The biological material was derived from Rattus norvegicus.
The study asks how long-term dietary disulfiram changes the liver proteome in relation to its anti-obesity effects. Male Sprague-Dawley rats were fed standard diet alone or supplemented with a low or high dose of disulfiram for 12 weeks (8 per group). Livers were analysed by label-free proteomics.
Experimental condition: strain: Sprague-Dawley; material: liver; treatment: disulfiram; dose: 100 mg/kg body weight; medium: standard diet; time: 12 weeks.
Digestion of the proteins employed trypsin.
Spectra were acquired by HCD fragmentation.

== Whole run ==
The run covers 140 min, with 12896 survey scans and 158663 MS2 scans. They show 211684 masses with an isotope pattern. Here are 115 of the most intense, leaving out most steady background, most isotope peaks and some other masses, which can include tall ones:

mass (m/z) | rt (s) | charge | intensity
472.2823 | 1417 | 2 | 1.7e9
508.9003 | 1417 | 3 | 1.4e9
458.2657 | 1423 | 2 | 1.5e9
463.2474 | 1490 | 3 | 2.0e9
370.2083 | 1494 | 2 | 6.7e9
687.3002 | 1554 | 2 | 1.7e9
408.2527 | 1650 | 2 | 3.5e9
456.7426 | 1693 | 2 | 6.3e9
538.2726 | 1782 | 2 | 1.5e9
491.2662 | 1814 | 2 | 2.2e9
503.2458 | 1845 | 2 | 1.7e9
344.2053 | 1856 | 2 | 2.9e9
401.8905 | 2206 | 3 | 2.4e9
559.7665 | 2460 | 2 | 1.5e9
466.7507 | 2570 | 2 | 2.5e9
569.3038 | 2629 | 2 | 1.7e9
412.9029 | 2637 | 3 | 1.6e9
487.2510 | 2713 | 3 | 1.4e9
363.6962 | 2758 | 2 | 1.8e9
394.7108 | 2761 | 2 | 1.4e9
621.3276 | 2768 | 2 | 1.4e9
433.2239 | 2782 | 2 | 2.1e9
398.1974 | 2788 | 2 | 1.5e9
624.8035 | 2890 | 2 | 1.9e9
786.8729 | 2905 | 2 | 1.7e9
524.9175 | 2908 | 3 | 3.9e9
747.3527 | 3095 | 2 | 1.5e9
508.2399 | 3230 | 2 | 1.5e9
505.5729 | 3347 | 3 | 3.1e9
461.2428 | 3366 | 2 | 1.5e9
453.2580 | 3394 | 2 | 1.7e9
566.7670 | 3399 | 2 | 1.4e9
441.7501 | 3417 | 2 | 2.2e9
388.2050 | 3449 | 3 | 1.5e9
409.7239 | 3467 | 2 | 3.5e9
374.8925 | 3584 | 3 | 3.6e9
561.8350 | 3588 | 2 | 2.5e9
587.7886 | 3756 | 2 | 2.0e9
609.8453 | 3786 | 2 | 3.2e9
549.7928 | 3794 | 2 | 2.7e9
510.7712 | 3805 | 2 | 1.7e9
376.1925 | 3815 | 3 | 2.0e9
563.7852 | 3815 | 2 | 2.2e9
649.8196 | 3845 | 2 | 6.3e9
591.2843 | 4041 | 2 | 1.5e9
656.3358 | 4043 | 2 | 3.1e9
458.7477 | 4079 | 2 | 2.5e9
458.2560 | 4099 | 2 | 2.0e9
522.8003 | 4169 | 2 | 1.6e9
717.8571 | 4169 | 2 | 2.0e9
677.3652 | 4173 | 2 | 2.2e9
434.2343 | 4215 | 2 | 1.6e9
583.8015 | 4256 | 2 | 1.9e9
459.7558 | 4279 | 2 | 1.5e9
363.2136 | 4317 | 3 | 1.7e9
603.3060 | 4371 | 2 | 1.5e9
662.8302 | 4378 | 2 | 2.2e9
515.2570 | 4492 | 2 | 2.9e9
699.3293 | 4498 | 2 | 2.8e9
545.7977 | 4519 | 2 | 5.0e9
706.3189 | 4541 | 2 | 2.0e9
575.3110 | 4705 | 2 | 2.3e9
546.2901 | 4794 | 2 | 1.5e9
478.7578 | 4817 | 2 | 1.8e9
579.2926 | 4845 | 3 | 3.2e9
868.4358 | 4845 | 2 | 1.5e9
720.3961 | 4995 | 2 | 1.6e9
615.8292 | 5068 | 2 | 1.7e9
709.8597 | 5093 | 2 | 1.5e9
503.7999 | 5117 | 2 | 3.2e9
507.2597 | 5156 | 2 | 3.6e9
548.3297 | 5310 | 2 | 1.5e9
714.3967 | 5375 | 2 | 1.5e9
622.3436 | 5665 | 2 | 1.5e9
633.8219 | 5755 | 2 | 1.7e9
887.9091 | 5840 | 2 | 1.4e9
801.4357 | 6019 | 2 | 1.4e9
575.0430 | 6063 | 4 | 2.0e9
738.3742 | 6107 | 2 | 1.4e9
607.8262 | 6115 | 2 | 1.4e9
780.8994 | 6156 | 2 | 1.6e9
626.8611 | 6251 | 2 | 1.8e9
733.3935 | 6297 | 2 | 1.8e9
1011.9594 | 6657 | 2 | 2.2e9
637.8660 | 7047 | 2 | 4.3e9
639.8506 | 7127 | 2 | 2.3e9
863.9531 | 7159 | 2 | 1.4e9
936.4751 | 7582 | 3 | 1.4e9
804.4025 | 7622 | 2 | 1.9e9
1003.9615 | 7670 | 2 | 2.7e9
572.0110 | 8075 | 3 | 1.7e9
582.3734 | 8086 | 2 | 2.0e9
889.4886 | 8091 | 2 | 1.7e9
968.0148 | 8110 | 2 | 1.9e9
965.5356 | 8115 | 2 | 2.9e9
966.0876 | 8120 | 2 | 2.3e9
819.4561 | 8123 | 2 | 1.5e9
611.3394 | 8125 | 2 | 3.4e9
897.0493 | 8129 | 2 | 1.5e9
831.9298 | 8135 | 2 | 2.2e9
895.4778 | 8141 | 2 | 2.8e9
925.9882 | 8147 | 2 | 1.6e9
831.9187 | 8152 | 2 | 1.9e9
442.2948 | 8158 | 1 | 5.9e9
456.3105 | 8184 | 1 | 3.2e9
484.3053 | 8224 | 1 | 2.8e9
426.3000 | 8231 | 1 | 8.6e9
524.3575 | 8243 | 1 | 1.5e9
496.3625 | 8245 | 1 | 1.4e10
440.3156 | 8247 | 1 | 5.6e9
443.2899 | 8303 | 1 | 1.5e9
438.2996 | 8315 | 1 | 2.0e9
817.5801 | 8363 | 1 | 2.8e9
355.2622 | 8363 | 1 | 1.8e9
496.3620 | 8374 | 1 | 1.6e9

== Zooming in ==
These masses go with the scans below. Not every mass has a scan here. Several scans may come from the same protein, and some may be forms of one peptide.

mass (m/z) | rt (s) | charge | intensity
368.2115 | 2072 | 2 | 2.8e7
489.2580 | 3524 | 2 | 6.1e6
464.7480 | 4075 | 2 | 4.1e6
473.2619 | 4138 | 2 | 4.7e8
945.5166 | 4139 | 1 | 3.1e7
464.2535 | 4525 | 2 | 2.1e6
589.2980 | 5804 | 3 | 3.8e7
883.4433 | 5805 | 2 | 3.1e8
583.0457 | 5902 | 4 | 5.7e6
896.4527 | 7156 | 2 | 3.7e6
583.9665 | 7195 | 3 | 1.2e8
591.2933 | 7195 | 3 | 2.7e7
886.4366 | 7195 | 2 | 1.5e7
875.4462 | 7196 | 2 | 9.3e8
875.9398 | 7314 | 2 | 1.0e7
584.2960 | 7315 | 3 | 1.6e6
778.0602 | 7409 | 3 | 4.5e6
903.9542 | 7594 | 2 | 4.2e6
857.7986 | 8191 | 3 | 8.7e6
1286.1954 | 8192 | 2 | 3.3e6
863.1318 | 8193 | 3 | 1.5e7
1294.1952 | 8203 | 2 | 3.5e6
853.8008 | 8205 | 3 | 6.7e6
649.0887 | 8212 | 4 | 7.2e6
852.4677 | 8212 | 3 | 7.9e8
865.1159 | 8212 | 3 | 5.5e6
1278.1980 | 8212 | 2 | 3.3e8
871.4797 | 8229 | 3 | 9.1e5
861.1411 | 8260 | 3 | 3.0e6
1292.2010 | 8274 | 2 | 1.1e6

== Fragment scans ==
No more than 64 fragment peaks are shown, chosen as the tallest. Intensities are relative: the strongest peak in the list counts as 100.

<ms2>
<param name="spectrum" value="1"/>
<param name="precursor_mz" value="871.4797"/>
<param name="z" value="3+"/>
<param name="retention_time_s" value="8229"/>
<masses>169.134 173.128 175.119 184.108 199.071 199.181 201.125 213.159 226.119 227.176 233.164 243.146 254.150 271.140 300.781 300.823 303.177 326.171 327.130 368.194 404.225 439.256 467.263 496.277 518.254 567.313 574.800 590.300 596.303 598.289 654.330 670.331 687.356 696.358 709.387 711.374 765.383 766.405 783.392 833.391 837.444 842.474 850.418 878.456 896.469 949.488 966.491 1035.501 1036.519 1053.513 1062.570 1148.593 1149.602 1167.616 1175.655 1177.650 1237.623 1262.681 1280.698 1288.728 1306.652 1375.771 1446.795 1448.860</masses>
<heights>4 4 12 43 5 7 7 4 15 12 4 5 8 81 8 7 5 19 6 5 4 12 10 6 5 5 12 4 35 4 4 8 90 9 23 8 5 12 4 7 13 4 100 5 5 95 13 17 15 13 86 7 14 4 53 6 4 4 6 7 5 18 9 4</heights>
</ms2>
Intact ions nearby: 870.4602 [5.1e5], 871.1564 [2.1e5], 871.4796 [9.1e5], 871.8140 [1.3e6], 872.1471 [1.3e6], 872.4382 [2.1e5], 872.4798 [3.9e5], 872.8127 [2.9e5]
Peak identities:
ion	m/z
int SL-CO	173.128
y1	175.119
int LL-CO	199.181
int SL	201.125
int IV	213.159
int LL	227.176
a2	243.146
b2	271.140
y2	303.177
int PVE	326.171
b3	368.194
y3	404.225
int PVEI	439.256
b4	467.263
int PVEIG	496.277
int PVEIGA	567.313
y4	590.300
b5	596.303
y5-NH3	670.331
y5	687.356
b6	709.387
b7	766.405
y6-NH3	833.391
b8	837.444
y6	850.418
y7	949.488
b9	966.491
b10-H2O	1035.501
b10	1053.513
y8	1062.570
b11-H2O	1148.593
y9	1175.655
y10	1288.728
b13-H2O	1306.652
y11	1375.771
y12	1446.795
Best candidate: [Carbamidomethyl]-VNPVEIGAESLASLLIVYPWTQR
Confidence: leaning
Source protein: Zero beta-globin (Q63011), if the peptide is right

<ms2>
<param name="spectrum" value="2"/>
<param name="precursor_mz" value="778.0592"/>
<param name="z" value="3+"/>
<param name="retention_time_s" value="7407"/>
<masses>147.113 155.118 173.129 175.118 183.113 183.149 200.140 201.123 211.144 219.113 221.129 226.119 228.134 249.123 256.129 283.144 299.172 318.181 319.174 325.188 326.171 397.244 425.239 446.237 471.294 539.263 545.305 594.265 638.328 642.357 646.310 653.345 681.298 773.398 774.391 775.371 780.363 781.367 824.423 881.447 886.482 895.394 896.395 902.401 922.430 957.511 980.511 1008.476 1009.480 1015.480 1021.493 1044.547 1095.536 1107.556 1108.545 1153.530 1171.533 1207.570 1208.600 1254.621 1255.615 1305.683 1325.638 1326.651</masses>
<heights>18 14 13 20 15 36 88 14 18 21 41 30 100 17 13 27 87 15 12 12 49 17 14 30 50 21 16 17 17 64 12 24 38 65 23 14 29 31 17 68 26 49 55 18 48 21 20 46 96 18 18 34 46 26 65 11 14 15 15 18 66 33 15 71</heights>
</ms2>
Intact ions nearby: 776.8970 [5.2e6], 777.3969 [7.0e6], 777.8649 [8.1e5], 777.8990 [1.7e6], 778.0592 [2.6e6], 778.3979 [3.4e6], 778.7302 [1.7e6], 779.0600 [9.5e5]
Peak identities:
ion	m/z
y1	147.113
b4-H2O++	283.144
y4	471.294
y6	642.357
y7	773.398
y8	886.482
b7	902.401
b17-H2O++	922.430
y9	957.511
b8	1015.480
y10	1044.547
b10-H2O	1171.533
Best candidate: [Carbamidomethyl]-YFSKFGDLSSVSAIMGNPQVK
Confidence: doubtful
Not ruled out: YFSK[Carbamidomethyl]FGDLSSVSAIMGNPQVK [doubtful]
These differ only in where the modification sits.
Source protein: Zero beta-globin (Q63011), if the peptide is right

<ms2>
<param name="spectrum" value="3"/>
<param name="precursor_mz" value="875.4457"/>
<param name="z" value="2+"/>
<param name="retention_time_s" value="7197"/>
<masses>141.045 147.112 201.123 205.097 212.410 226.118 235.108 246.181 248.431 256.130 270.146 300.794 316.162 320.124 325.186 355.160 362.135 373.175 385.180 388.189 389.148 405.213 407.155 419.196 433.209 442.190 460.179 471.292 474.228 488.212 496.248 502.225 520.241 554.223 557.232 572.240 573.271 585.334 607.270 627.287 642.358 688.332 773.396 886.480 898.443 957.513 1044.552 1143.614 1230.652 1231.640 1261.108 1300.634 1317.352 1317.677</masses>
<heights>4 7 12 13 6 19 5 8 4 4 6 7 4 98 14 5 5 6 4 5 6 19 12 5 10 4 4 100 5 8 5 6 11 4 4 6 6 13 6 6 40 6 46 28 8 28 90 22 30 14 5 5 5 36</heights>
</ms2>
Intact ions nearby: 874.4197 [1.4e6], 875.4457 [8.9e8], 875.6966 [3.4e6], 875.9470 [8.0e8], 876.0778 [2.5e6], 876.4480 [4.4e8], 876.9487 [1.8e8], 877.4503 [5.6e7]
Peak identities:
ion	m/z
y1	147.112
int LS	201.123
b2	205.097
int PQ	226.118
y2	246.181
b3	320.124
int PQV	325.186
a4	405.213
b4	433.209
y4	471.292
b5-H2O	502.225
b5	520.241
y5	585.334
b6	607.270
y6	642.358
b7-H2O	688.332
y7	773.396
y8	886.480
y9	957.513
y10	1044.552
y11	1143.614
y12	1230.652
y13	1317.677
Best candidate: FGDLSSVSAIMGNPQVK
Confidence: confident
Source protein: Zero beta-globin (Q63011)

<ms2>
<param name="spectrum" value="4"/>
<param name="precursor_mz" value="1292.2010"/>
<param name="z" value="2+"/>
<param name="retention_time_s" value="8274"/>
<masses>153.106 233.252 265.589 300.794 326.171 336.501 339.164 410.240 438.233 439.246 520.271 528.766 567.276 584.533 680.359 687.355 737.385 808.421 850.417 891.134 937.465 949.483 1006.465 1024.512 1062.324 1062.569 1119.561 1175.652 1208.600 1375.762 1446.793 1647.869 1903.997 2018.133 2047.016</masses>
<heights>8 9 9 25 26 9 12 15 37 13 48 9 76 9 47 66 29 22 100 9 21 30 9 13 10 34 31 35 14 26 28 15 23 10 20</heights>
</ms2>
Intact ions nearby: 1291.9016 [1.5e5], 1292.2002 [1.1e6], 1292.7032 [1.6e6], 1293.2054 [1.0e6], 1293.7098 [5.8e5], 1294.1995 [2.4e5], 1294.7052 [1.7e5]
Peak identities:
ion	m/z
int PVE	326.171
b3	339.164
a4	410.240
b4	438.233
b5	567.276
b6	680.359
y5	687.355
b7	737.385
b8	808.421
y6	850.417
b9	937.465
y7	949.483
b10-H2O	1006.465
y8	1062.569
b11-H2O	1119.561
y9	1175.652
b12	1208.600
y11	1375.762
y12	1446.793
y17	1903.997
Best candidate: [Formyl]-VNPVEIGAESLASLLIVYPWTQR
Confidence: fairly confident
Source protein: Zero beta-globin (Q63011)

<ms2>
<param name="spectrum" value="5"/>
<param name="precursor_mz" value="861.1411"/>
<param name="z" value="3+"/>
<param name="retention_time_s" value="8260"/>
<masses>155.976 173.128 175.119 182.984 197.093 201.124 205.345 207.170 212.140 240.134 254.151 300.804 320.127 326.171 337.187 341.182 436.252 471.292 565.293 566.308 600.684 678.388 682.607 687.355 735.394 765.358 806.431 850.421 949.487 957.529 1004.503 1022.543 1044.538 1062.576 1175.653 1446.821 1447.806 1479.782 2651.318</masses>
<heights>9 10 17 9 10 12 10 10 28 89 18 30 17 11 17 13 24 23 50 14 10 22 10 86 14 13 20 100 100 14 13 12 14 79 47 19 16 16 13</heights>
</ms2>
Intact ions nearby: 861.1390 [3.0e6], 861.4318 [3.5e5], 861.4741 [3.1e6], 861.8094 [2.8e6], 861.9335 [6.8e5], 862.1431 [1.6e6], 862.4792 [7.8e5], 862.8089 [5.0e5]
Against scan 4, this peptide measures about 1.99 Da lighter. Shared peaks include scan 4's y5, y6, y7, y8, y9 and y12. Shifted by that mass: scan 4's b3 to 337.187, b4 to 436.252, b5 to 565.293, b6 to 678.388, b7 to 735.394.
Peak identities:
ion	m/z
int SL-CO	173.128
y1	175.119
int SL	201.124
a2	212.140
b2	240.134
int PVE	326.171
b3	337.187
b4	436.252
b5	565.293
b6	678.388
y5	687.355
b7	735.394
b8	806.431
y6	850.421
y7	949.487
b10-H2O	1004.503
y8	1062.576
y9	1175.653
y12	1446.821
Best candidate: [Delta:H(2)C(2)]-VNPVEIGAESLASLLIVYPWTQR
Confidence: fairly confident
Source protein: Zero beta-globin (Q63011)

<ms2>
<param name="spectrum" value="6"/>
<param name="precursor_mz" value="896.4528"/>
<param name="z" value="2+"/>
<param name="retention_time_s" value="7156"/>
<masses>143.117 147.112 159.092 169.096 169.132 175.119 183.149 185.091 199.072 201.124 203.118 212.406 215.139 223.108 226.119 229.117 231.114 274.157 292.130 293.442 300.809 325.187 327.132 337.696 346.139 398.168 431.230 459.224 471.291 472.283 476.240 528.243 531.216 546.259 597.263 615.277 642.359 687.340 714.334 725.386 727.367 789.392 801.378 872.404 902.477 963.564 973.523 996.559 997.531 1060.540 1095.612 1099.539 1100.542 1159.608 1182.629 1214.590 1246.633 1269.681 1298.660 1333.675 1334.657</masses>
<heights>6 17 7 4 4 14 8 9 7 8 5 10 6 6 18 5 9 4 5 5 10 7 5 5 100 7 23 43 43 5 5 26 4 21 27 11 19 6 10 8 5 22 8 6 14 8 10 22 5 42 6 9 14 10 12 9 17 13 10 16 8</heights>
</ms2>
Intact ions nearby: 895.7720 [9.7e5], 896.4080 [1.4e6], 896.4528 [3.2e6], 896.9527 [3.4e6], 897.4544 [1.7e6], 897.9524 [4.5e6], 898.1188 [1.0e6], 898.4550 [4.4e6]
Against scan 3, the neutral mass is about 42.01 Da heavier. Shared peaks include that scan's y1, y4 and y6.
Peak identities:
ion	m/z
y1	147.112
int LS	201.124
a2	203.118
int PQ	226.119
int DL	229.117
b2	231.114
int PQV	325.187
b3	346.139
a4	431.230
b4	459.224
y4	471.291
b5-H2O	528.243
b5	546.259
b6-H2O	615.277
y6	642.359
b7-H2O	714.334
y7	789.392
b8-H2O	801.378
b9-H2O	872.404
y8	902.477
y9	973.523
y10	1060.540
y11-CH4SO	1095.612
y11	1159.608
y12	1246.633
y13-CH4SO	1269.681
y13	1333.675
Best candidate: [Delta:H(2)C(2)]-FGDLSSVSAIM[Oxidation]GNPQVK
Confidence: fairly confident
Source protein: Zero beta-globin (Q63011)

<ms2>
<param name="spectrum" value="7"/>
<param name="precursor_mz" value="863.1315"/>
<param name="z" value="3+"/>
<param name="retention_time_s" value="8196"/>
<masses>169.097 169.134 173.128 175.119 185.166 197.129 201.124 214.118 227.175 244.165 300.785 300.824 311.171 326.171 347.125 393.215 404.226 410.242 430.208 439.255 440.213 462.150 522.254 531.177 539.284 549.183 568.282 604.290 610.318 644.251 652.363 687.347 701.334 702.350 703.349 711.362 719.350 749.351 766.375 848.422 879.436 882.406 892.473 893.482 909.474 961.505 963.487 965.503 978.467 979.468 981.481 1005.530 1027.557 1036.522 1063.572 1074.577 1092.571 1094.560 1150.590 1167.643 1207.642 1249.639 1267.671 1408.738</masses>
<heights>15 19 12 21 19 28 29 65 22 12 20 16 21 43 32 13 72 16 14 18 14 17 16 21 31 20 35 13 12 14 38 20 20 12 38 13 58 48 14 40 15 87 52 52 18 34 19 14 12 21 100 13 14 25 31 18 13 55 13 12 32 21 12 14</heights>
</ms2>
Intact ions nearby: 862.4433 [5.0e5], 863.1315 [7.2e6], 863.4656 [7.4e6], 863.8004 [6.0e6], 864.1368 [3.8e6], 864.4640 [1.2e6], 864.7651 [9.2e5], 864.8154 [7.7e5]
Peak identities:
ion	m/z
int PV-CO	169.134
int SL-CO	173.128
y1	175.119
int PV	197.129
int SL	201.124
b2	214.118
int LL	227.175
b3	311.171
int PVE	326.171
b4-NH3	393.215
y3	404.226
b4	410.242
int PVEI	439.255
int NPVE	440.213
b5-NH3	522.254
b5	539.284
y4-H2O	604.290
b6	652.363
y5-H2O	701.334
y5	719.350
y6	882.406
b9	909.474
y7-H2O	963.487
b10-NH3	979.468
y7	981.481
b11-NH3	1092.571
y8	1094.560
y9	1207.642
b13-H2O	1249.639
b13	1267.671
Best candidate: VNPVEIGAESLASLLIVYPW[Dioxidation]TQR
Confidence: fairly confident
Source protein: Zero beta-globin (Q63011)

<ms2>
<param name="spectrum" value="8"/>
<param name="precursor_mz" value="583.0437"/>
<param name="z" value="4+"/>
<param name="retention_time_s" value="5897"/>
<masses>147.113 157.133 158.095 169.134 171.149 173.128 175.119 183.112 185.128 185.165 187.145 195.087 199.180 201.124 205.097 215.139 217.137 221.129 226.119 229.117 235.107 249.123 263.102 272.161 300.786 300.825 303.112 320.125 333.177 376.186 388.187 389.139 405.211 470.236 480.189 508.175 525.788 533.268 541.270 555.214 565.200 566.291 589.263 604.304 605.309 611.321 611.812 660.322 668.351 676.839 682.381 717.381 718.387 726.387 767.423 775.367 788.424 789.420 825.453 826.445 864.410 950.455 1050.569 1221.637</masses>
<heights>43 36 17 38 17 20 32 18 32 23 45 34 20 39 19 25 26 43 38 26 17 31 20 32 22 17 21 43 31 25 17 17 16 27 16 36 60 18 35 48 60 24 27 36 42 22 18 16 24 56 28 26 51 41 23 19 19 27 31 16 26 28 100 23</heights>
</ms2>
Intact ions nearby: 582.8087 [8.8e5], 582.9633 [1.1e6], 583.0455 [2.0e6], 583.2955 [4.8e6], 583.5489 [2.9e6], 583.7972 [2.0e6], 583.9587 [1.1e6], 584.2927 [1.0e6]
Compared with scan 3, this peptide measures about 579.27 Da heavier. Recurring here: that scan's b2, b3 and y1. Shifted by that mass: that scan's y2 to 825.453 (y7 here), y4 to 1050.569 (y9 here), y6 to 1221.637 (y11 here).
Peak identities:
ion	m/z
y1	147.113
b2	205.097
int SAI	272.161
int MGN	303.112
b3	320.125
y3	333.177
y4	470.236
y9++	525.788
y5	541.270
b6-H2O	589.263
y11++	611.321
y12++	676.839
y6	726.387
b8-H2O	775.367
y7	825.453
b9	864.410
y9	1050.569
y11	1221.637
Best candidate: FGDLSSVSAIMGNPQVK[Carbamidomethyl]AHGEK
Confidence: fairly confident
Source protein: Zero beta-globin (Q63011)

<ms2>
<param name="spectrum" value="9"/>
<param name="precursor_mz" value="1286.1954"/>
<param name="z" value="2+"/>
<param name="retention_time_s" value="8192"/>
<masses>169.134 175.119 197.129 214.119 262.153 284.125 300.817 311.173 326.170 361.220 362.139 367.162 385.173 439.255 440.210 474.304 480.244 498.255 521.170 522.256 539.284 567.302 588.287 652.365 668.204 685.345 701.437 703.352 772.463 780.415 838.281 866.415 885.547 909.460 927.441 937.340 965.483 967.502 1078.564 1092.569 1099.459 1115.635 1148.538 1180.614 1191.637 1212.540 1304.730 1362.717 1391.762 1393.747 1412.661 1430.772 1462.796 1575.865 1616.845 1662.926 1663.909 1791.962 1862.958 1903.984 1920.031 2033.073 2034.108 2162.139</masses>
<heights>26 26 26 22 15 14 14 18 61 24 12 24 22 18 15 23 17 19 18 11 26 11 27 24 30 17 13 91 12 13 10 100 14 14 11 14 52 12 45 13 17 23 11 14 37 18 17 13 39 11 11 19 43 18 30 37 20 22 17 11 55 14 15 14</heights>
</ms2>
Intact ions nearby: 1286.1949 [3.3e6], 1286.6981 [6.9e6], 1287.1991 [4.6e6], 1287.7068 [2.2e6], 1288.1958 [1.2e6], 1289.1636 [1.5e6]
Relative to scan 7, the neutral mass is about 16.00 Da lighter. Recurring here: that scan's b2, b3, b5, b6, b9 and y1. Moved by the same mass: that scan's y5 to 703.352, y6 to 866.415, y7 to 965.483, y8 to 1078.564, y9 to 1191.637.
Peak identities:
ion	m/z
int PV-CO	169.134
y1	175.119
int PV	197.129
b2	214.119
b3	311.173
int PVE	326.170
int PVEI	439.255
int NPVE	440.210
b5-NH3	522.256
b5	539.284
y4-H2O	588.287
b6	652.365
y5-H2O	685.345
y5	703.352
b8	780.415
y6	866.415
b9	909.460
y7	965.483
y8	1078.564
b11-NH3	1092.569
b12	1180.614
y9	1191.637
y10	1304.730
b14-H2O	1362.717
y11	1391.762
y12	1462.796
y13	1575.865
y14	1662.926
y15	1791.962
y17	1920.031
y18	2033.073
y19	2162.139
Best candidate: VNPVEIGAESLASLLIVYPW[Oxidation]TQR
Confidence: tentative
Not ruled out: VNPVEIGAESLASLLIVYP[Oxidation]WTQR [doubtful]
These differ only in where the modification sits.
Source protein: Zero beta-globin (Q63011), if the peptide is right

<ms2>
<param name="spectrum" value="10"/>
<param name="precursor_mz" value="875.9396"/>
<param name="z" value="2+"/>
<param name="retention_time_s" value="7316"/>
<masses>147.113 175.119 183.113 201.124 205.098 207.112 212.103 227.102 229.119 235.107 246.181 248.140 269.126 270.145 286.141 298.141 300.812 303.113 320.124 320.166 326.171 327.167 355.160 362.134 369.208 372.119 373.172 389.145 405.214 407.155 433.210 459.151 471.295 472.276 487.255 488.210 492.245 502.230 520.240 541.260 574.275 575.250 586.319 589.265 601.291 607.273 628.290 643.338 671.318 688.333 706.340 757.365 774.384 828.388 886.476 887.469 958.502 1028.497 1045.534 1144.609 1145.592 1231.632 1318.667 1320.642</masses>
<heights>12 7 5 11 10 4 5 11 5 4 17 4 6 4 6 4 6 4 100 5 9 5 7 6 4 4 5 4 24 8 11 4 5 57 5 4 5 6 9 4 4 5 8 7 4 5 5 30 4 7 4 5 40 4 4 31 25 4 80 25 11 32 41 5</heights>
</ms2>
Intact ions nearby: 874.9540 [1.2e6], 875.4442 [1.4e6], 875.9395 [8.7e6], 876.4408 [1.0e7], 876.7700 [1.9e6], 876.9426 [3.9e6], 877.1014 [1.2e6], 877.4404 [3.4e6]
Compared with scan 3, the neutral mass is about 0.99 Da heavier. The peaks in common include that scan's b2, b3, b4, b5, b6, y1 and y2. Shifted by that mass: that scan's y4 to 472.276, y5 to 586.319, y6 to 643.338, y7 to 774.384, y8 to 887.469.
Peak identities:
ion	m/z
y1	147.113
int LS-H2O	183.113
int LS	201.124
b2	205.098
int NP	212.103
int PQ[Deamidated]	227.102
int DL	229.119
y2	246.181
int GNP	269.126
int GDL	286.141
int MGN	303.113
b3	320.124
int PQ[Deamidated]V	326.171
int GDLS	373.172
a4	405.214
b4	433.210
y4	472.276
a5	492.245
b5-H2O	502.230
b5	520.240
y5	586.319
b6-H2O	589.265
b6	607.273
y6	643.338
b7-H2O	688.333
b7	706.340
y7	774.384
y8	887.469
y9	958.502
y10	1045.534
y11	1144.609
y12	1231.632
y13	1318.667
Best candidate: FGDLSSVSAIMGNPQ[Deamidated]VK
Confidence: fairly confident
Not ruled out: FGDLSSVSAIMGN[Deamidated]PQVK [doubtful]
These differ only in where the modification sits.
Source protein: Zero beta-globin (Q63011)

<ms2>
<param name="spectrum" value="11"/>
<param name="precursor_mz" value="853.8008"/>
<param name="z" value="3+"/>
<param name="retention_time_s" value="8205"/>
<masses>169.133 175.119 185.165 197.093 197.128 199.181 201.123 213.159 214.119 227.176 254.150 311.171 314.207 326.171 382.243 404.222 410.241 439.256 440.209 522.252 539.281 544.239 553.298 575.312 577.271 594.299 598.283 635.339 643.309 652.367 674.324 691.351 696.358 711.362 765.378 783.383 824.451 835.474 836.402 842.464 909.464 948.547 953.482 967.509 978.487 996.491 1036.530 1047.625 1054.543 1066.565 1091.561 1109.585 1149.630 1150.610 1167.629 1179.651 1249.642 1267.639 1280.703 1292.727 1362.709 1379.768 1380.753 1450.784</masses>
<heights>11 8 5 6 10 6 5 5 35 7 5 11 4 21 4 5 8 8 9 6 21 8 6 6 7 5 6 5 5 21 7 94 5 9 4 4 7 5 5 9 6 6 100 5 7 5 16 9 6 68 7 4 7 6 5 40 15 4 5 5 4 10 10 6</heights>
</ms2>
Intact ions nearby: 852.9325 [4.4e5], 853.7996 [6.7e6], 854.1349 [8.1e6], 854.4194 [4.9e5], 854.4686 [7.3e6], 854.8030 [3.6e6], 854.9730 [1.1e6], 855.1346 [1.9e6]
Compared with scan 7, the neutral mass is about 27.99 Da lighter. Recurring here: that scan's b2, b3, b4, b5, b6, b9, y1 and y3. Shifted by that mass: scan 7's y5 to 691.351, y7 to 953.482, y8 to 1066.565, y9 to 1179.651.
Peak identities:
ion	m/z
int PV-CO	169.133
y1	175.119
int IV-CO	185.165
b2-NH3	197.093
int PV	197.128
int LL-CO	199.181
int SL	201.123
int IV	213.159
b2	214.119
int LL	227.176
b3	311.171
int SLL	314.207
int PVE	326.171
a4	382.243
y3	404.222
b4	410.241
int PVEI	439.256
b5-NH3	522.252
b5	539.281
y4-NH3	577.271
y4	594.299
b6-NH3	635.339
b6	652.367
y5-NH3	674.324
y5	691.351
y6-H2O	836.402
b9	909.464
y7	953.482
b10-H2O	978.487
b10	996.491
y8	1066.565
b11-H2O	1091.561
b11	1109.585
y9	1179.651
b13-H2O	1249.642
b13	1267.639
y10	1292.727
b14-H2O	1362.709
y11	1379.768
Best candidate: VNPVEIGAESLASLLIVYPW[Trp->Kynurenin]TQR
Confidence: fairly confident
Source protein: Zero beta-globin (Q63011)

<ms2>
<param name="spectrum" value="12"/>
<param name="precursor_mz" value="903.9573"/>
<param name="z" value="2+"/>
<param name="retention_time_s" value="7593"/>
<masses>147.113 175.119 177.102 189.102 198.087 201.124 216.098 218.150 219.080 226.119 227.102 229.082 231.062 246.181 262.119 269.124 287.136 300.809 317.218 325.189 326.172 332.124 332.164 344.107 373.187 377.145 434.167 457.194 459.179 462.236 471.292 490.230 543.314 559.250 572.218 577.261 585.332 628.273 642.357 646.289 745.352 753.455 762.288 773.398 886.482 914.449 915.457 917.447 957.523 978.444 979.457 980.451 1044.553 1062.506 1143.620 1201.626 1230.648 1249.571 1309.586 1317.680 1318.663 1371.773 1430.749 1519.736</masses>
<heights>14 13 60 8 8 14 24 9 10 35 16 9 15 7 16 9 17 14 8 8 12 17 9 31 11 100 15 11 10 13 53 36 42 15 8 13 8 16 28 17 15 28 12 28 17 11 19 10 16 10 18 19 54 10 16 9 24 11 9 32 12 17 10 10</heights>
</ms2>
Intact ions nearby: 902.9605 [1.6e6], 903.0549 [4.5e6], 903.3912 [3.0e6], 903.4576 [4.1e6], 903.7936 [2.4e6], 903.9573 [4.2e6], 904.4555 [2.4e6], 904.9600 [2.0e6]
Against scan 3, this peptide measures about 57.02 Da heavier. Shared peaks include scan 3's y6, y7, y8, y9, y10, y11, y12 and y13. Shifted by that mass: scan 3's b2 to 262.119, b3 to 377.145, b4 to 490.230, b5 to 577.261.
Peak identities:
ion	m/z
y1	147.113
a1	177.102
int LS	201.124
int PQ	226.119
y2	246.181
b2	262.119
int GNP	269.124
int PQV	325.189
b3	377.145
a4	462.236
y4	471.292
b4	490.230
b5-H2O	559.250
b5	577.261
y5	585.332
y6	642.357
b6-H2O	646.289
b7-H2O	745.352
y7	773.398
y8	886.482
y9	957.523
y10	1044.553
y11	1143.620
y12	1230.648
y13	1317.680
Best candidate: [Carbamidomethyl]-FGDLSSVSAIMGNPQVK
Confidence: leaning
Source protein: Zero beta-globin (Q63011), if the peptide is right

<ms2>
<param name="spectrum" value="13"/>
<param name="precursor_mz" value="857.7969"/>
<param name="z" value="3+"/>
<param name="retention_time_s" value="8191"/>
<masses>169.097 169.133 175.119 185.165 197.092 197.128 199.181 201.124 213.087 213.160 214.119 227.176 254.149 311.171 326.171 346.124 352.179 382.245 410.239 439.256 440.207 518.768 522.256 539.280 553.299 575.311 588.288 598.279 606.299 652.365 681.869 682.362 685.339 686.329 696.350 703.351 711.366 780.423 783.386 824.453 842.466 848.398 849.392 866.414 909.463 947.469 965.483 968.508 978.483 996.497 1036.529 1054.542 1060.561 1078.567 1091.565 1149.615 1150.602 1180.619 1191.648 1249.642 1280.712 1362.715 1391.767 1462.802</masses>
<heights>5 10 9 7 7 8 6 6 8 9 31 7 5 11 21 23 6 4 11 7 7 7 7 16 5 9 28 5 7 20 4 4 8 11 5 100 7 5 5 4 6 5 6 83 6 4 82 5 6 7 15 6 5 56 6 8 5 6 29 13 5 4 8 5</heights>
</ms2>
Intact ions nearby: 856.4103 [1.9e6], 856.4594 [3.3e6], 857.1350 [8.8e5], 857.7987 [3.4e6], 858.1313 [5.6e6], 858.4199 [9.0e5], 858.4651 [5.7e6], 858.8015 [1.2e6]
Compared with scan 11, this peptide measures about 11.99 Da heavier. Shared peaks include that scan's b2, b3, b4, b5, b6, b9, b10 and y1. Shifted by that mass: that scan's y4 to 606.299, y5 to 703.351, y7 to 965.483, y8 to 1078.567, y9 to 1191.648.
Peak identities:
ion	m/z
int PV-CO	169.133
y1	175.119
int IV-CO	185.165
b2-NH3	197.092
int PV	197.128
int LL-CO	199.181
int SL	201.124
int IV	213.160
b2	214.119
int LL	227.176
b3	311.171
int PVE	326.171
y5++	352.179
a4	382.245
b4	410.239
int PVEI	439.256
b5-NH3	522.256
b5	539.280
y4-H2O	588.288
y4	606.299
b6	652.365
y5-H2O	685.339
y5-NH3	686.329
y5	703.351
b8	780.423
y6-H2O	848.398
y6-NH3	849.392
y6	866.414
b9	909.463
y7-H2O	947.469
y7	965.483
a10	968.508
b10-H2O	978.483
b10	996.497
y8-H2O	1060.561
y8	1078.567
b11-H2O	1091.565
b12	1180.619
y9	1191.648
b13-H2O	1249.642
b14-H2O	1362.715
y11	1391.767
y12	1462.802
Best candidate: VNPVEIGAESLASLLIVYPW[Oxidation]TQR
Confidence: leaning
Source protein: Zero beta-globin (Q63011), if the peptide is right

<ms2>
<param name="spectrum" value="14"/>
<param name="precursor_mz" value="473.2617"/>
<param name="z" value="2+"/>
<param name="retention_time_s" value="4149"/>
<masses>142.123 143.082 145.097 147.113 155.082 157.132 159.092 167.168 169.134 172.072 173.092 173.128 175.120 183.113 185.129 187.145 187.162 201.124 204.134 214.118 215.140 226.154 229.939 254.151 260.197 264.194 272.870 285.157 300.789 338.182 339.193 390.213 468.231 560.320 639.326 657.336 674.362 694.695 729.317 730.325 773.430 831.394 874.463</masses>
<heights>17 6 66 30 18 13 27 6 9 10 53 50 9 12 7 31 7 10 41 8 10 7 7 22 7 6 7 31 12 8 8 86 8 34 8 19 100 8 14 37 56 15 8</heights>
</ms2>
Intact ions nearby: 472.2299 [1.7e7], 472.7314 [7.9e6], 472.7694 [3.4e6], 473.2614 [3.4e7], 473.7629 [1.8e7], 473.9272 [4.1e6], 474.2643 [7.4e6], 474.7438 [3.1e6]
Peak identities:
ion	m/z
a2	145.097
y1	147.113
b2-H2O	155.082
W immonium	159.092
int NG	172.072
b2	173.092
int TV-CO	173.128
int TV-H2O	183.113
int TV	201.124
y2	204.134
int VN	214.118
b3-H2O	254.151
int NGL	285.157
y3	390.213
y5	560.320
y6-NH3	657.336
y6	674.362
y7	773.430
Best candidate: ATVNGLWGK
Confidence: confident
Source protein: Zero beta-globin (Q63011)

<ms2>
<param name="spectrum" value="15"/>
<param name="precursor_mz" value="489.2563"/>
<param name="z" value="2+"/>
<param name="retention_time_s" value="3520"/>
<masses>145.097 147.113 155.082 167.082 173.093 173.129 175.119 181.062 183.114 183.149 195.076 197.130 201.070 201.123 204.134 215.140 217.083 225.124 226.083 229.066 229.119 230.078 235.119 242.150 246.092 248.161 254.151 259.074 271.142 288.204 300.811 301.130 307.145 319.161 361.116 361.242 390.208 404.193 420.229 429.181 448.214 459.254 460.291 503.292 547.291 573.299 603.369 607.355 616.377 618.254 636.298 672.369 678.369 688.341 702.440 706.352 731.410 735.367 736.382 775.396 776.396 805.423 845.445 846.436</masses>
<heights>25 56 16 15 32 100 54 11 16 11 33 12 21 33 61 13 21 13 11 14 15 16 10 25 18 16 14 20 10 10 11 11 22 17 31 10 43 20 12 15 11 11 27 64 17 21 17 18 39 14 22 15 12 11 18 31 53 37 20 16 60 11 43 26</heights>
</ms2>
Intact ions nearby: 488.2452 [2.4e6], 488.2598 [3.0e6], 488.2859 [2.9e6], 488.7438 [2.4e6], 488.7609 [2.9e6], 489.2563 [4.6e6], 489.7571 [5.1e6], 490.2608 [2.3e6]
Peak identities: no ion series assigned
Best candidate: not identified

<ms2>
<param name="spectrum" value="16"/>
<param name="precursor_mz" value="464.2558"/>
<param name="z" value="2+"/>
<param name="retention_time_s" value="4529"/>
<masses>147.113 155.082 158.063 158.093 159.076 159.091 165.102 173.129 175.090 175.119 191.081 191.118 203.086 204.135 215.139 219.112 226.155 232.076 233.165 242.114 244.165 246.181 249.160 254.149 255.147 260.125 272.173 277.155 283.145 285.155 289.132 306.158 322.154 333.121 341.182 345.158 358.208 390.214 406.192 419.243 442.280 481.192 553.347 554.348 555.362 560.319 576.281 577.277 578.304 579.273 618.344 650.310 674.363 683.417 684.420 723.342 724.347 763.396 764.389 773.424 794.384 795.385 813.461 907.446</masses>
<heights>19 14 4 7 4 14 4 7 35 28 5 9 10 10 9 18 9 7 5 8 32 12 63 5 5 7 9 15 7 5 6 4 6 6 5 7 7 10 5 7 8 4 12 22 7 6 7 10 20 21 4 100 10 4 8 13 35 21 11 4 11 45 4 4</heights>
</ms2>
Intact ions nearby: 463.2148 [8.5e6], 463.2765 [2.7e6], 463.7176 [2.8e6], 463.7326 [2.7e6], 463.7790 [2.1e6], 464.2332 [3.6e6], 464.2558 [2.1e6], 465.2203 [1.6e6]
Peak identities:
ion	m/z
y1	147.113
b2	155.082
W immonium	159.091
y2	204.135
a3	226.155
b3	254.149
y3	390.214
y5	560.319
y6	674.363
b8-H2O	763.396
y7	773.424
Best candidate: AT[Dehydrated]VNGLWGK
Confidence: tentative
Source protein: Zero beta-globin (Q63011), if the peptide is right

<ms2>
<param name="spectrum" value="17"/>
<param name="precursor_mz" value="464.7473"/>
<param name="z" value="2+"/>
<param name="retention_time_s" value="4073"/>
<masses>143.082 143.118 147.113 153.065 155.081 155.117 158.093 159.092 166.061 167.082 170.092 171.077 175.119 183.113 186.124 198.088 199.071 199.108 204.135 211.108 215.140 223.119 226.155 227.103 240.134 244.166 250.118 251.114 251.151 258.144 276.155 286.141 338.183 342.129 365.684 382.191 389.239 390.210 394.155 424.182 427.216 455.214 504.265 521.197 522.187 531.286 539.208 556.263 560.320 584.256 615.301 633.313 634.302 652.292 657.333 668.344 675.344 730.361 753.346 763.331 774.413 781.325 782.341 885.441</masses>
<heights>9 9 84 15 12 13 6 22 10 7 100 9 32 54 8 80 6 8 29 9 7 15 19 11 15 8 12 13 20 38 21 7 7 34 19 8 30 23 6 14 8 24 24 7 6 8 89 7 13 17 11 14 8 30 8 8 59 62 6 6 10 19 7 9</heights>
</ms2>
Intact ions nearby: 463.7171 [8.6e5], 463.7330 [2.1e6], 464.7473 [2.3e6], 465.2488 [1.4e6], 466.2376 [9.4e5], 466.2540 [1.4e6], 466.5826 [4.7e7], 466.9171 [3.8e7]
Compared with scan 14, this peptide measures about 17.03 Da lighter. Recurring here: that scan's y1, y2, y3 and y5. Moved by the same mass: scan 14's y6 to 657.333.
Peak identities:
ion	m/z
y1	147.113
b2-H2O	155.081
W immonium	159.092
y2-H2O	186.124
y2	204.135
a3	244.166
y3	390.210
y5	560.320
y6	657.333
Best candidate: ATVN[Ammonia-loss]GLWGK
Confidence: leaning
Source protein: Zero beta-globin (Q63011), if the peptide is right

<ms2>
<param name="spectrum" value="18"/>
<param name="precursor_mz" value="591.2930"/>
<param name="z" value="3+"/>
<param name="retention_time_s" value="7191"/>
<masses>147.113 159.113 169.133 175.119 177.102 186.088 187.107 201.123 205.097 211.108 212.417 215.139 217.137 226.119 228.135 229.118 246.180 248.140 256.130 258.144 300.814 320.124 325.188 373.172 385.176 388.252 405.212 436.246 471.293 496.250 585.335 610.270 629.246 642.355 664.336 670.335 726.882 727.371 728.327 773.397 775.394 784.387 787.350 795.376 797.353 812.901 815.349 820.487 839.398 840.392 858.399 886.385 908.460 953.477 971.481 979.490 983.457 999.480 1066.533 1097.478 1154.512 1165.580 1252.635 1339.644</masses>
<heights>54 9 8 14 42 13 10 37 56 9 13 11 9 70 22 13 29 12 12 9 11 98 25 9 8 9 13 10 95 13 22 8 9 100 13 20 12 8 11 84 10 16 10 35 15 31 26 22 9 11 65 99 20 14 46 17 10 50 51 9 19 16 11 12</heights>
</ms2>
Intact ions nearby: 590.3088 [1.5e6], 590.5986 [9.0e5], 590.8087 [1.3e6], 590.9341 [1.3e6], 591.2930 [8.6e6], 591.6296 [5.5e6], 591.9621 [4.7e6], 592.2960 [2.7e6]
Peak identities: no ion series assigned
Best candidate: unknown

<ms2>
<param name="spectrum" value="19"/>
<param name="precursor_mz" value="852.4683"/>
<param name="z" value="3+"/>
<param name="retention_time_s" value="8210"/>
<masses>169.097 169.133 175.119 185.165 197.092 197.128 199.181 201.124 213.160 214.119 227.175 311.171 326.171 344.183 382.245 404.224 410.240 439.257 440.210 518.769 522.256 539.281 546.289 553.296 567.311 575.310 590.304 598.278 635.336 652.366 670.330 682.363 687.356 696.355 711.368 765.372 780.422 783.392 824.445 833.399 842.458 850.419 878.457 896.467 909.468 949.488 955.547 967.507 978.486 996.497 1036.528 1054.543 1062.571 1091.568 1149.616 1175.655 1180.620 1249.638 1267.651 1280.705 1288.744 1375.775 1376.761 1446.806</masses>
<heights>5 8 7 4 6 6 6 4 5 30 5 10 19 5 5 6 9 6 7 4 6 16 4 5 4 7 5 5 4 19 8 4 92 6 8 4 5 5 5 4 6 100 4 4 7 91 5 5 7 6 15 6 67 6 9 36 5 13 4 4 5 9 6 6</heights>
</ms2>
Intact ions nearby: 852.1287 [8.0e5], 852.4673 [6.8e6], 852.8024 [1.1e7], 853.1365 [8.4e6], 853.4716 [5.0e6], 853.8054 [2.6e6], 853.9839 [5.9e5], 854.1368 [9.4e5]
Compared with scan 11, this peptide measures about 4.00 Da lighter. Shared peaks include scan 11's b4, b5, b6, b9, b10, b13, y1 and y3. Shifted by that mass: scan 11's y4 to 590.304, y5 to 687.356, y7 to 949.488, y8 to 1062.571, y9 to 1175.655.
Peak identities:
ion	m/z
int PV-CO	169.133
y1	175.119
int IV-CO	185.165
b2-NH3	197.092
int PV	197.128
int LL-CO	199.181
int SL	201.124
int IV	213.160
b2	214.119
int LL	227.175
b3	311.171
int PVE	326.171
y5++	344.183
a4	382.245
y3	404.224
b4	410.240
int PVEI	439.257
int NPVE	440.210
b5-NH3	522.256
b5	539.281
int PVEIGA	567.311
y4	590.304
b6-NH3	635.336
b6	652.366
y5-NH3	670.330
y5	687.356
b8	780.422
y6-NH3	833.399
y6	850.419
b9	909.468
y7	949.488
b10-H2O	978.486
b10	996.497
y8	1062.571
b11-H2O	1091.568
y9	1175.655
b12	1180.620
b13-H2O	1249.638
b13	1267.651
y10	1288.744
y11	1375.775
y12	1446.806
Best candidate: VNPVEIGAESLASLLIVYPWTQR
Confidence: confident
Source protein: Zero beta-globin (Q63011)

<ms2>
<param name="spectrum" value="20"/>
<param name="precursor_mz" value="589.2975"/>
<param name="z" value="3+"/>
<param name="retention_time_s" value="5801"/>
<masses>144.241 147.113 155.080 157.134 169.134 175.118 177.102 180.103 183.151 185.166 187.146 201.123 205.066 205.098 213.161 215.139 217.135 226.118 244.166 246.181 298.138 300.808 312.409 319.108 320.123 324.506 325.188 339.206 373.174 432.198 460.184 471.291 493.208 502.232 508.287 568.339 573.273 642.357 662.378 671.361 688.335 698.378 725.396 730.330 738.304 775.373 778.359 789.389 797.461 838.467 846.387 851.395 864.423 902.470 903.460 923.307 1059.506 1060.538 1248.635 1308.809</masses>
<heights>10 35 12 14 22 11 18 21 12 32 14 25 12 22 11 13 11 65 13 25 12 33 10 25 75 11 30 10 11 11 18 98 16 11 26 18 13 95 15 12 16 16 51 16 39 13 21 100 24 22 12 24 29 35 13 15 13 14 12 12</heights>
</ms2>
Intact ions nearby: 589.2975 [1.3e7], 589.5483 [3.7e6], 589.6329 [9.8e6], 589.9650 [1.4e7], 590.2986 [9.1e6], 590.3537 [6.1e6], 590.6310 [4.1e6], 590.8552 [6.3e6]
Compared with scan 3, the neutral mass is about 15.99 Da heavier. The peaks in common include scan 3's b2, b3, y1, y2, y4 and y6. Shifted by that mass: scan 3's y7 to 789.389, y8 to 902.470, y10 to 1060.538.
Peak identities:
ion	m/z
y1	147.113
a2	177.102
int LS	201.123
int M[Oxidation]G	205.066
b2	205.098
int PQ	226.118
y2	246.181
int M[Oxidation]GN	319.108
b3	320.123
int PQV	325.188
int GDLS	373.174
y4	471.291
b5-H2O	502.232
y6	642.357
b7-H2O	688.335
y7-CH4SO	725.396
b8-H2O	775.373
y7	789.389
b9-H2O	846.387
b9	864.423
y8	902.470
y10	1060.538
Best candidate: FGDLSSVSAIM[Oxidation]GNPQVK
Confidence: confident
Source protein: Zero beta-globin (Q63011)

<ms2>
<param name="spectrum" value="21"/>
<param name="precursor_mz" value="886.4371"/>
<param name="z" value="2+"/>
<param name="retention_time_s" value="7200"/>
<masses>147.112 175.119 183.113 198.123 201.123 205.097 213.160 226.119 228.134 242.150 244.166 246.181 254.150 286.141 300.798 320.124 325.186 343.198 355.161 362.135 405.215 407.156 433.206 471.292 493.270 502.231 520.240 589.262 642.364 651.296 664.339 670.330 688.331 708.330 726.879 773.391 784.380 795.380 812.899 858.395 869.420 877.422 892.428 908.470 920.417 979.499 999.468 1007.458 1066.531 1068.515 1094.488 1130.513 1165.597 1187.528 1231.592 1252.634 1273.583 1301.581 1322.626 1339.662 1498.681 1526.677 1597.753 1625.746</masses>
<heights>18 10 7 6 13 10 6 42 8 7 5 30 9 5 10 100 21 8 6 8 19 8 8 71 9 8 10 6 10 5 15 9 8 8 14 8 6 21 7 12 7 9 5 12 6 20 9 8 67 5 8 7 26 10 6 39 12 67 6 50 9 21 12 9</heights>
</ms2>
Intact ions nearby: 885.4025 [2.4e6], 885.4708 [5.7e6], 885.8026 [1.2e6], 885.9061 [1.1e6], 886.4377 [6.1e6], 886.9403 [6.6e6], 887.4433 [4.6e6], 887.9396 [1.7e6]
Peak identities: no ion series assigned
Best candidate: no reliable match

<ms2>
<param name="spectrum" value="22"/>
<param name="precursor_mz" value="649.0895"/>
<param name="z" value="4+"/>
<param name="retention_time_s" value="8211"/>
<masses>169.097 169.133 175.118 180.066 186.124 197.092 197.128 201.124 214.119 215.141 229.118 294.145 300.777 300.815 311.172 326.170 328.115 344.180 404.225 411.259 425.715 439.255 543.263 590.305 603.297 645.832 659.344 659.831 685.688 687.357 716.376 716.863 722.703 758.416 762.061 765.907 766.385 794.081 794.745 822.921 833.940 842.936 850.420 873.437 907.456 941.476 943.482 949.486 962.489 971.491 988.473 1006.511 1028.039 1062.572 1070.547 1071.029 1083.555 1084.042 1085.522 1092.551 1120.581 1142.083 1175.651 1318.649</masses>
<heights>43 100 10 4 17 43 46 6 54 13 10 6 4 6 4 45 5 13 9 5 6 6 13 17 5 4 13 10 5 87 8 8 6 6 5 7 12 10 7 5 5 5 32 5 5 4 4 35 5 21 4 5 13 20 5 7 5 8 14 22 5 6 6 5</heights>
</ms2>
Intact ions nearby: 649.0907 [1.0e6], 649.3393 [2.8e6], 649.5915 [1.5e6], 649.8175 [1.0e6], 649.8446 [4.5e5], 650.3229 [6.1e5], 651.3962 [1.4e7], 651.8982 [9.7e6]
Against scan 19, the neutral mass is about 37.95 Da heavier. Shared peaks include that scan's y3, y4, y5, y5++, y6, y7, y8 and y9.
Peak identities:
ion	m/z
int PV-CO	169.133
y1	175.118
a2	186.124
b2-NH3	197.092
int PV	197.128
int SL	201.124
b2	214.119
int VE	229.118
b3-NH3	294.145
b3	311.172
int PVE	326.170
y5++	344.180
y3	404.225
y6++	425.715
int PVEI	439.255
y4	590.305
y5	687.357
y6	850.420
y15++	907.456
y7	949.486
y17-H2O++	962.489
y17++	971.491
y18++	1028.039
y8	1062.572
y19-H2O++	1083.555
y19-NH3++	1084.042
y19++	1092.551
y20++	1142.083
y9	1175.651
Best candidate: VNPVEIGAESLASLLIVYPWTQR and a calcium ion in place of two protons (+37.947 Da), position not fixed by the fragments
Confidence: fairly confident
Source protein: Zero beta-globin (Q63011)

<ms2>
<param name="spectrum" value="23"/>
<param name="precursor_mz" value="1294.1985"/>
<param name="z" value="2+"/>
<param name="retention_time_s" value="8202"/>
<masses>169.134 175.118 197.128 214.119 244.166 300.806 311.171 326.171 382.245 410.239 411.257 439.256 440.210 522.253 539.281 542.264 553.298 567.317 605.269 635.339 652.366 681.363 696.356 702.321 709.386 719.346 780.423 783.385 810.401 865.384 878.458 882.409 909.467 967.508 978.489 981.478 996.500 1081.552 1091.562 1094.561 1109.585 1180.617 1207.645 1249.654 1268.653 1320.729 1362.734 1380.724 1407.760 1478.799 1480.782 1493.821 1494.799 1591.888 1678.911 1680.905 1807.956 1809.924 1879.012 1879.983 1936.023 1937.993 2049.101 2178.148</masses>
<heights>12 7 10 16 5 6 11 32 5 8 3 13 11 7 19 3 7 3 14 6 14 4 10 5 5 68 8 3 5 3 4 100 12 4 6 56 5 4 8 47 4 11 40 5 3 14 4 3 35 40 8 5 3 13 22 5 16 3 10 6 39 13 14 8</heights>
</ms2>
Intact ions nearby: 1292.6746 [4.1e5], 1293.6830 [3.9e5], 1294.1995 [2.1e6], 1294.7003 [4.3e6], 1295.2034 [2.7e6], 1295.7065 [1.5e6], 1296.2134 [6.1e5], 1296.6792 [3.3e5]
The same neutral mass as scan 7, in a different charge state and at about the same time. Shared peaks include scan 7's b6, b9, y1, y5, y6, y7, y8 and y9.
Peak identities:
ion	m/z
int PV-CO	169.134
y1	175.118
int PV	197.128
b2	214.119
b3	311.171
int PVE	326.171
a4	382.245
b4	410.239
int PVEI	439.256
int NPVE	440.210
b5-NH3	522.253
b5	539.281
int PVEIGA	567.317
y4-NH3	605.269
b6-NH3	635.339
b6	652.366
y5-NH3	702.321
b7	709.386
y5	719.346
b8	780.423
y6-NH3	865.384
y6	882.409
b9	909.467
b10-H2O	978.489
y7	981.478
b10	996.500
b11-H2O	1091.562
y8	1094.561
b11	1109.585
b12	1180.617
y9	1207.645
y10	1320.729
b14-H2O	1362.734
b14	1380.724
y11	1407.760
y12	1478.799
b15	1493.821
y13	1591.888
y14	1678.911
y15	1807.956
y17	1936.023
y18	2049.101
y19	2178.148
Best candidate: VNPVEIGAESLASLLIVYPW[Dioxidation]TQR
Confidence: fairly confident
Source protein: Zero beta-globin (Q63011)

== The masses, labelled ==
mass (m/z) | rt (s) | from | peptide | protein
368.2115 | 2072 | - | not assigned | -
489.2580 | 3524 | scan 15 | not assigned | -
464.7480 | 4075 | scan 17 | ATVN[Ammonia-loss]GLWGK (uncertain) | Zero beta-globin (Q63011), if the peptide is right
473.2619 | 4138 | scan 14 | ATVNGLWGK | Zero beta-globin (Q63011)
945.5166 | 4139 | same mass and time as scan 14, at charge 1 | ATVNGLWGK | Zero beta-globin (Q63011)
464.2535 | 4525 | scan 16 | AT[Dehydrated]VNGLWGK (only a guess) | Zero beta-globin (Q63011), if the peptide is right
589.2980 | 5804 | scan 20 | FGDLSSVSAIM[Oxidation]GNPQVK | Zero beta-globin (Q63011)
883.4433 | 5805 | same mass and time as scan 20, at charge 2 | FGDLSSVSAIM[Oxidation]GNPQVK | Zero beta-globin (Q63011)
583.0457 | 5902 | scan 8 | FGDLSSVSAIMGNPQVK[Carbamidomethyl]AHGEK | Zero beta-globin (Q63011)
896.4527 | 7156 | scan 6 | [Delta:H(2)C(2)]-FGDLSSVSAIM[Oxidation]GNPQVK | Zero beta-globin (Q63011)
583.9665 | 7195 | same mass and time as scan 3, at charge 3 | FGDLSSVSAIMGNPQVK | Zero beta-globin (Q63011)
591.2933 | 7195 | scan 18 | not assigned | -
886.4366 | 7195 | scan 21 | not assigned | -
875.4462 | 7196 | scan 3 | FGDLSSVSAIMGNPQVK | Zero beta-globin (Q63011)
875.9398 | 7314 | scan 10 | FGDLSSVSAIMGNPQ[Deamidated]VK (site uncertain) | Zero beta-globin (Q63011)
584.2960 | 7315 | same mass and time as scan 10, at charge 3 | FGDLSSVSAIMGNPQ[Deamidated]VK (site uncertain) | Zero beta-globin (Q63011)
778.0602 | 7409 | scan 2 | [Carbamidomethyl]-YFSKFGDLSSVSAIMGNPQVK (only a guess) | Zero beta-globin (Q63011), if the peptide is right
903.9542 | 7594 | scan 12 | [Carbamidomethyl]-FGDLSSVSAIMGNPQVK (uncertain) | Zero beta-globin (Q63011), if the peptide is right
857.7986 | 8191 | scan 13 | VNPVEIGAESLASLLIVYPW[Oxidation]TQR (uncertain) | Zero beta-globin (Q63011), if the peptide is right
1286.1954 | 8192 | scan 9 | VNPVEIGAESLASLLIVYPW[Oxidation]TQR (uncertain) | Zero beta-globin (Q63011), if the peptide is right
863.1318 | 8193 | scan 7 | VNPVEIGAESLASLLIVYPW[Dioxidation]TQR | Zero beta-globin (Q63011)
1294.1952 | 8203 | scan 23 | VNPVEIGAESLASLLIVYPW[Dioxidation]TQR | Zero beta-globin (Q63011)
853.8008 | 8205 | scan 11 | VNPVEIGAESLASLLIVYPW[Trp->Kynurenin]TQR | Zero beta-globin (Q63011)
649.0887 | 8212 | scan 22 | VNPVEIGAESLASLLIVYPWTQR + a calcium ion in place of two protons (+37.947 Da) (site open) | Zero beta-globin (Q63011)
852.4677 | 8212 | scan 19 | VNPVEIGAESLASLLIVYPWTQR | Zero beta-globin (Q63011)
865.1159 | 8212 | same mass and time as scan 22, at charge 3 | VNPVEIGAESLASLLIVYPWTQR and a calcium ion in place of two protons (+37.947 Da), position not fixed by the fragments | Zero beta-globin (Q63011)
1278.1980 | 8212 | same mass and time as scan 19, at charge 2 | VNPVEIGAESLASLLIVYPWTQR | Zero beta-globin (Q63011)
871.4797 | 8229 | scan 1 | [Carbamidomethyl]-VNPVEIGAESLASLLIVYPWTQR (uncertain) | Zero beta-globin (Q63011), if the peptide is right
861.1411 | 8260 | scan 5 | [Delta:H(2)C(2)]-VNPVEIGAESLASLLIVYPWTQR | Zero beta-globin (Q63011)
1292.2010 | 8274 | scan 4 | [Formyl]-VNPVEIGAESLASLLIVYPWTQR | Zero beta-globin (Q63011)

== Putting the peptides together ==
- Scans 3, 4, 5, 6, 7, 8, 10, 11, 14, 19, 20, 22 and 23: 4 peptides of Zero beta-globin (Q63011). These scans cover residues 9-40 and 45-66 of its 146 residues. Scans 1, 2, 9, 12, 13, 16 and 17 may belong here too.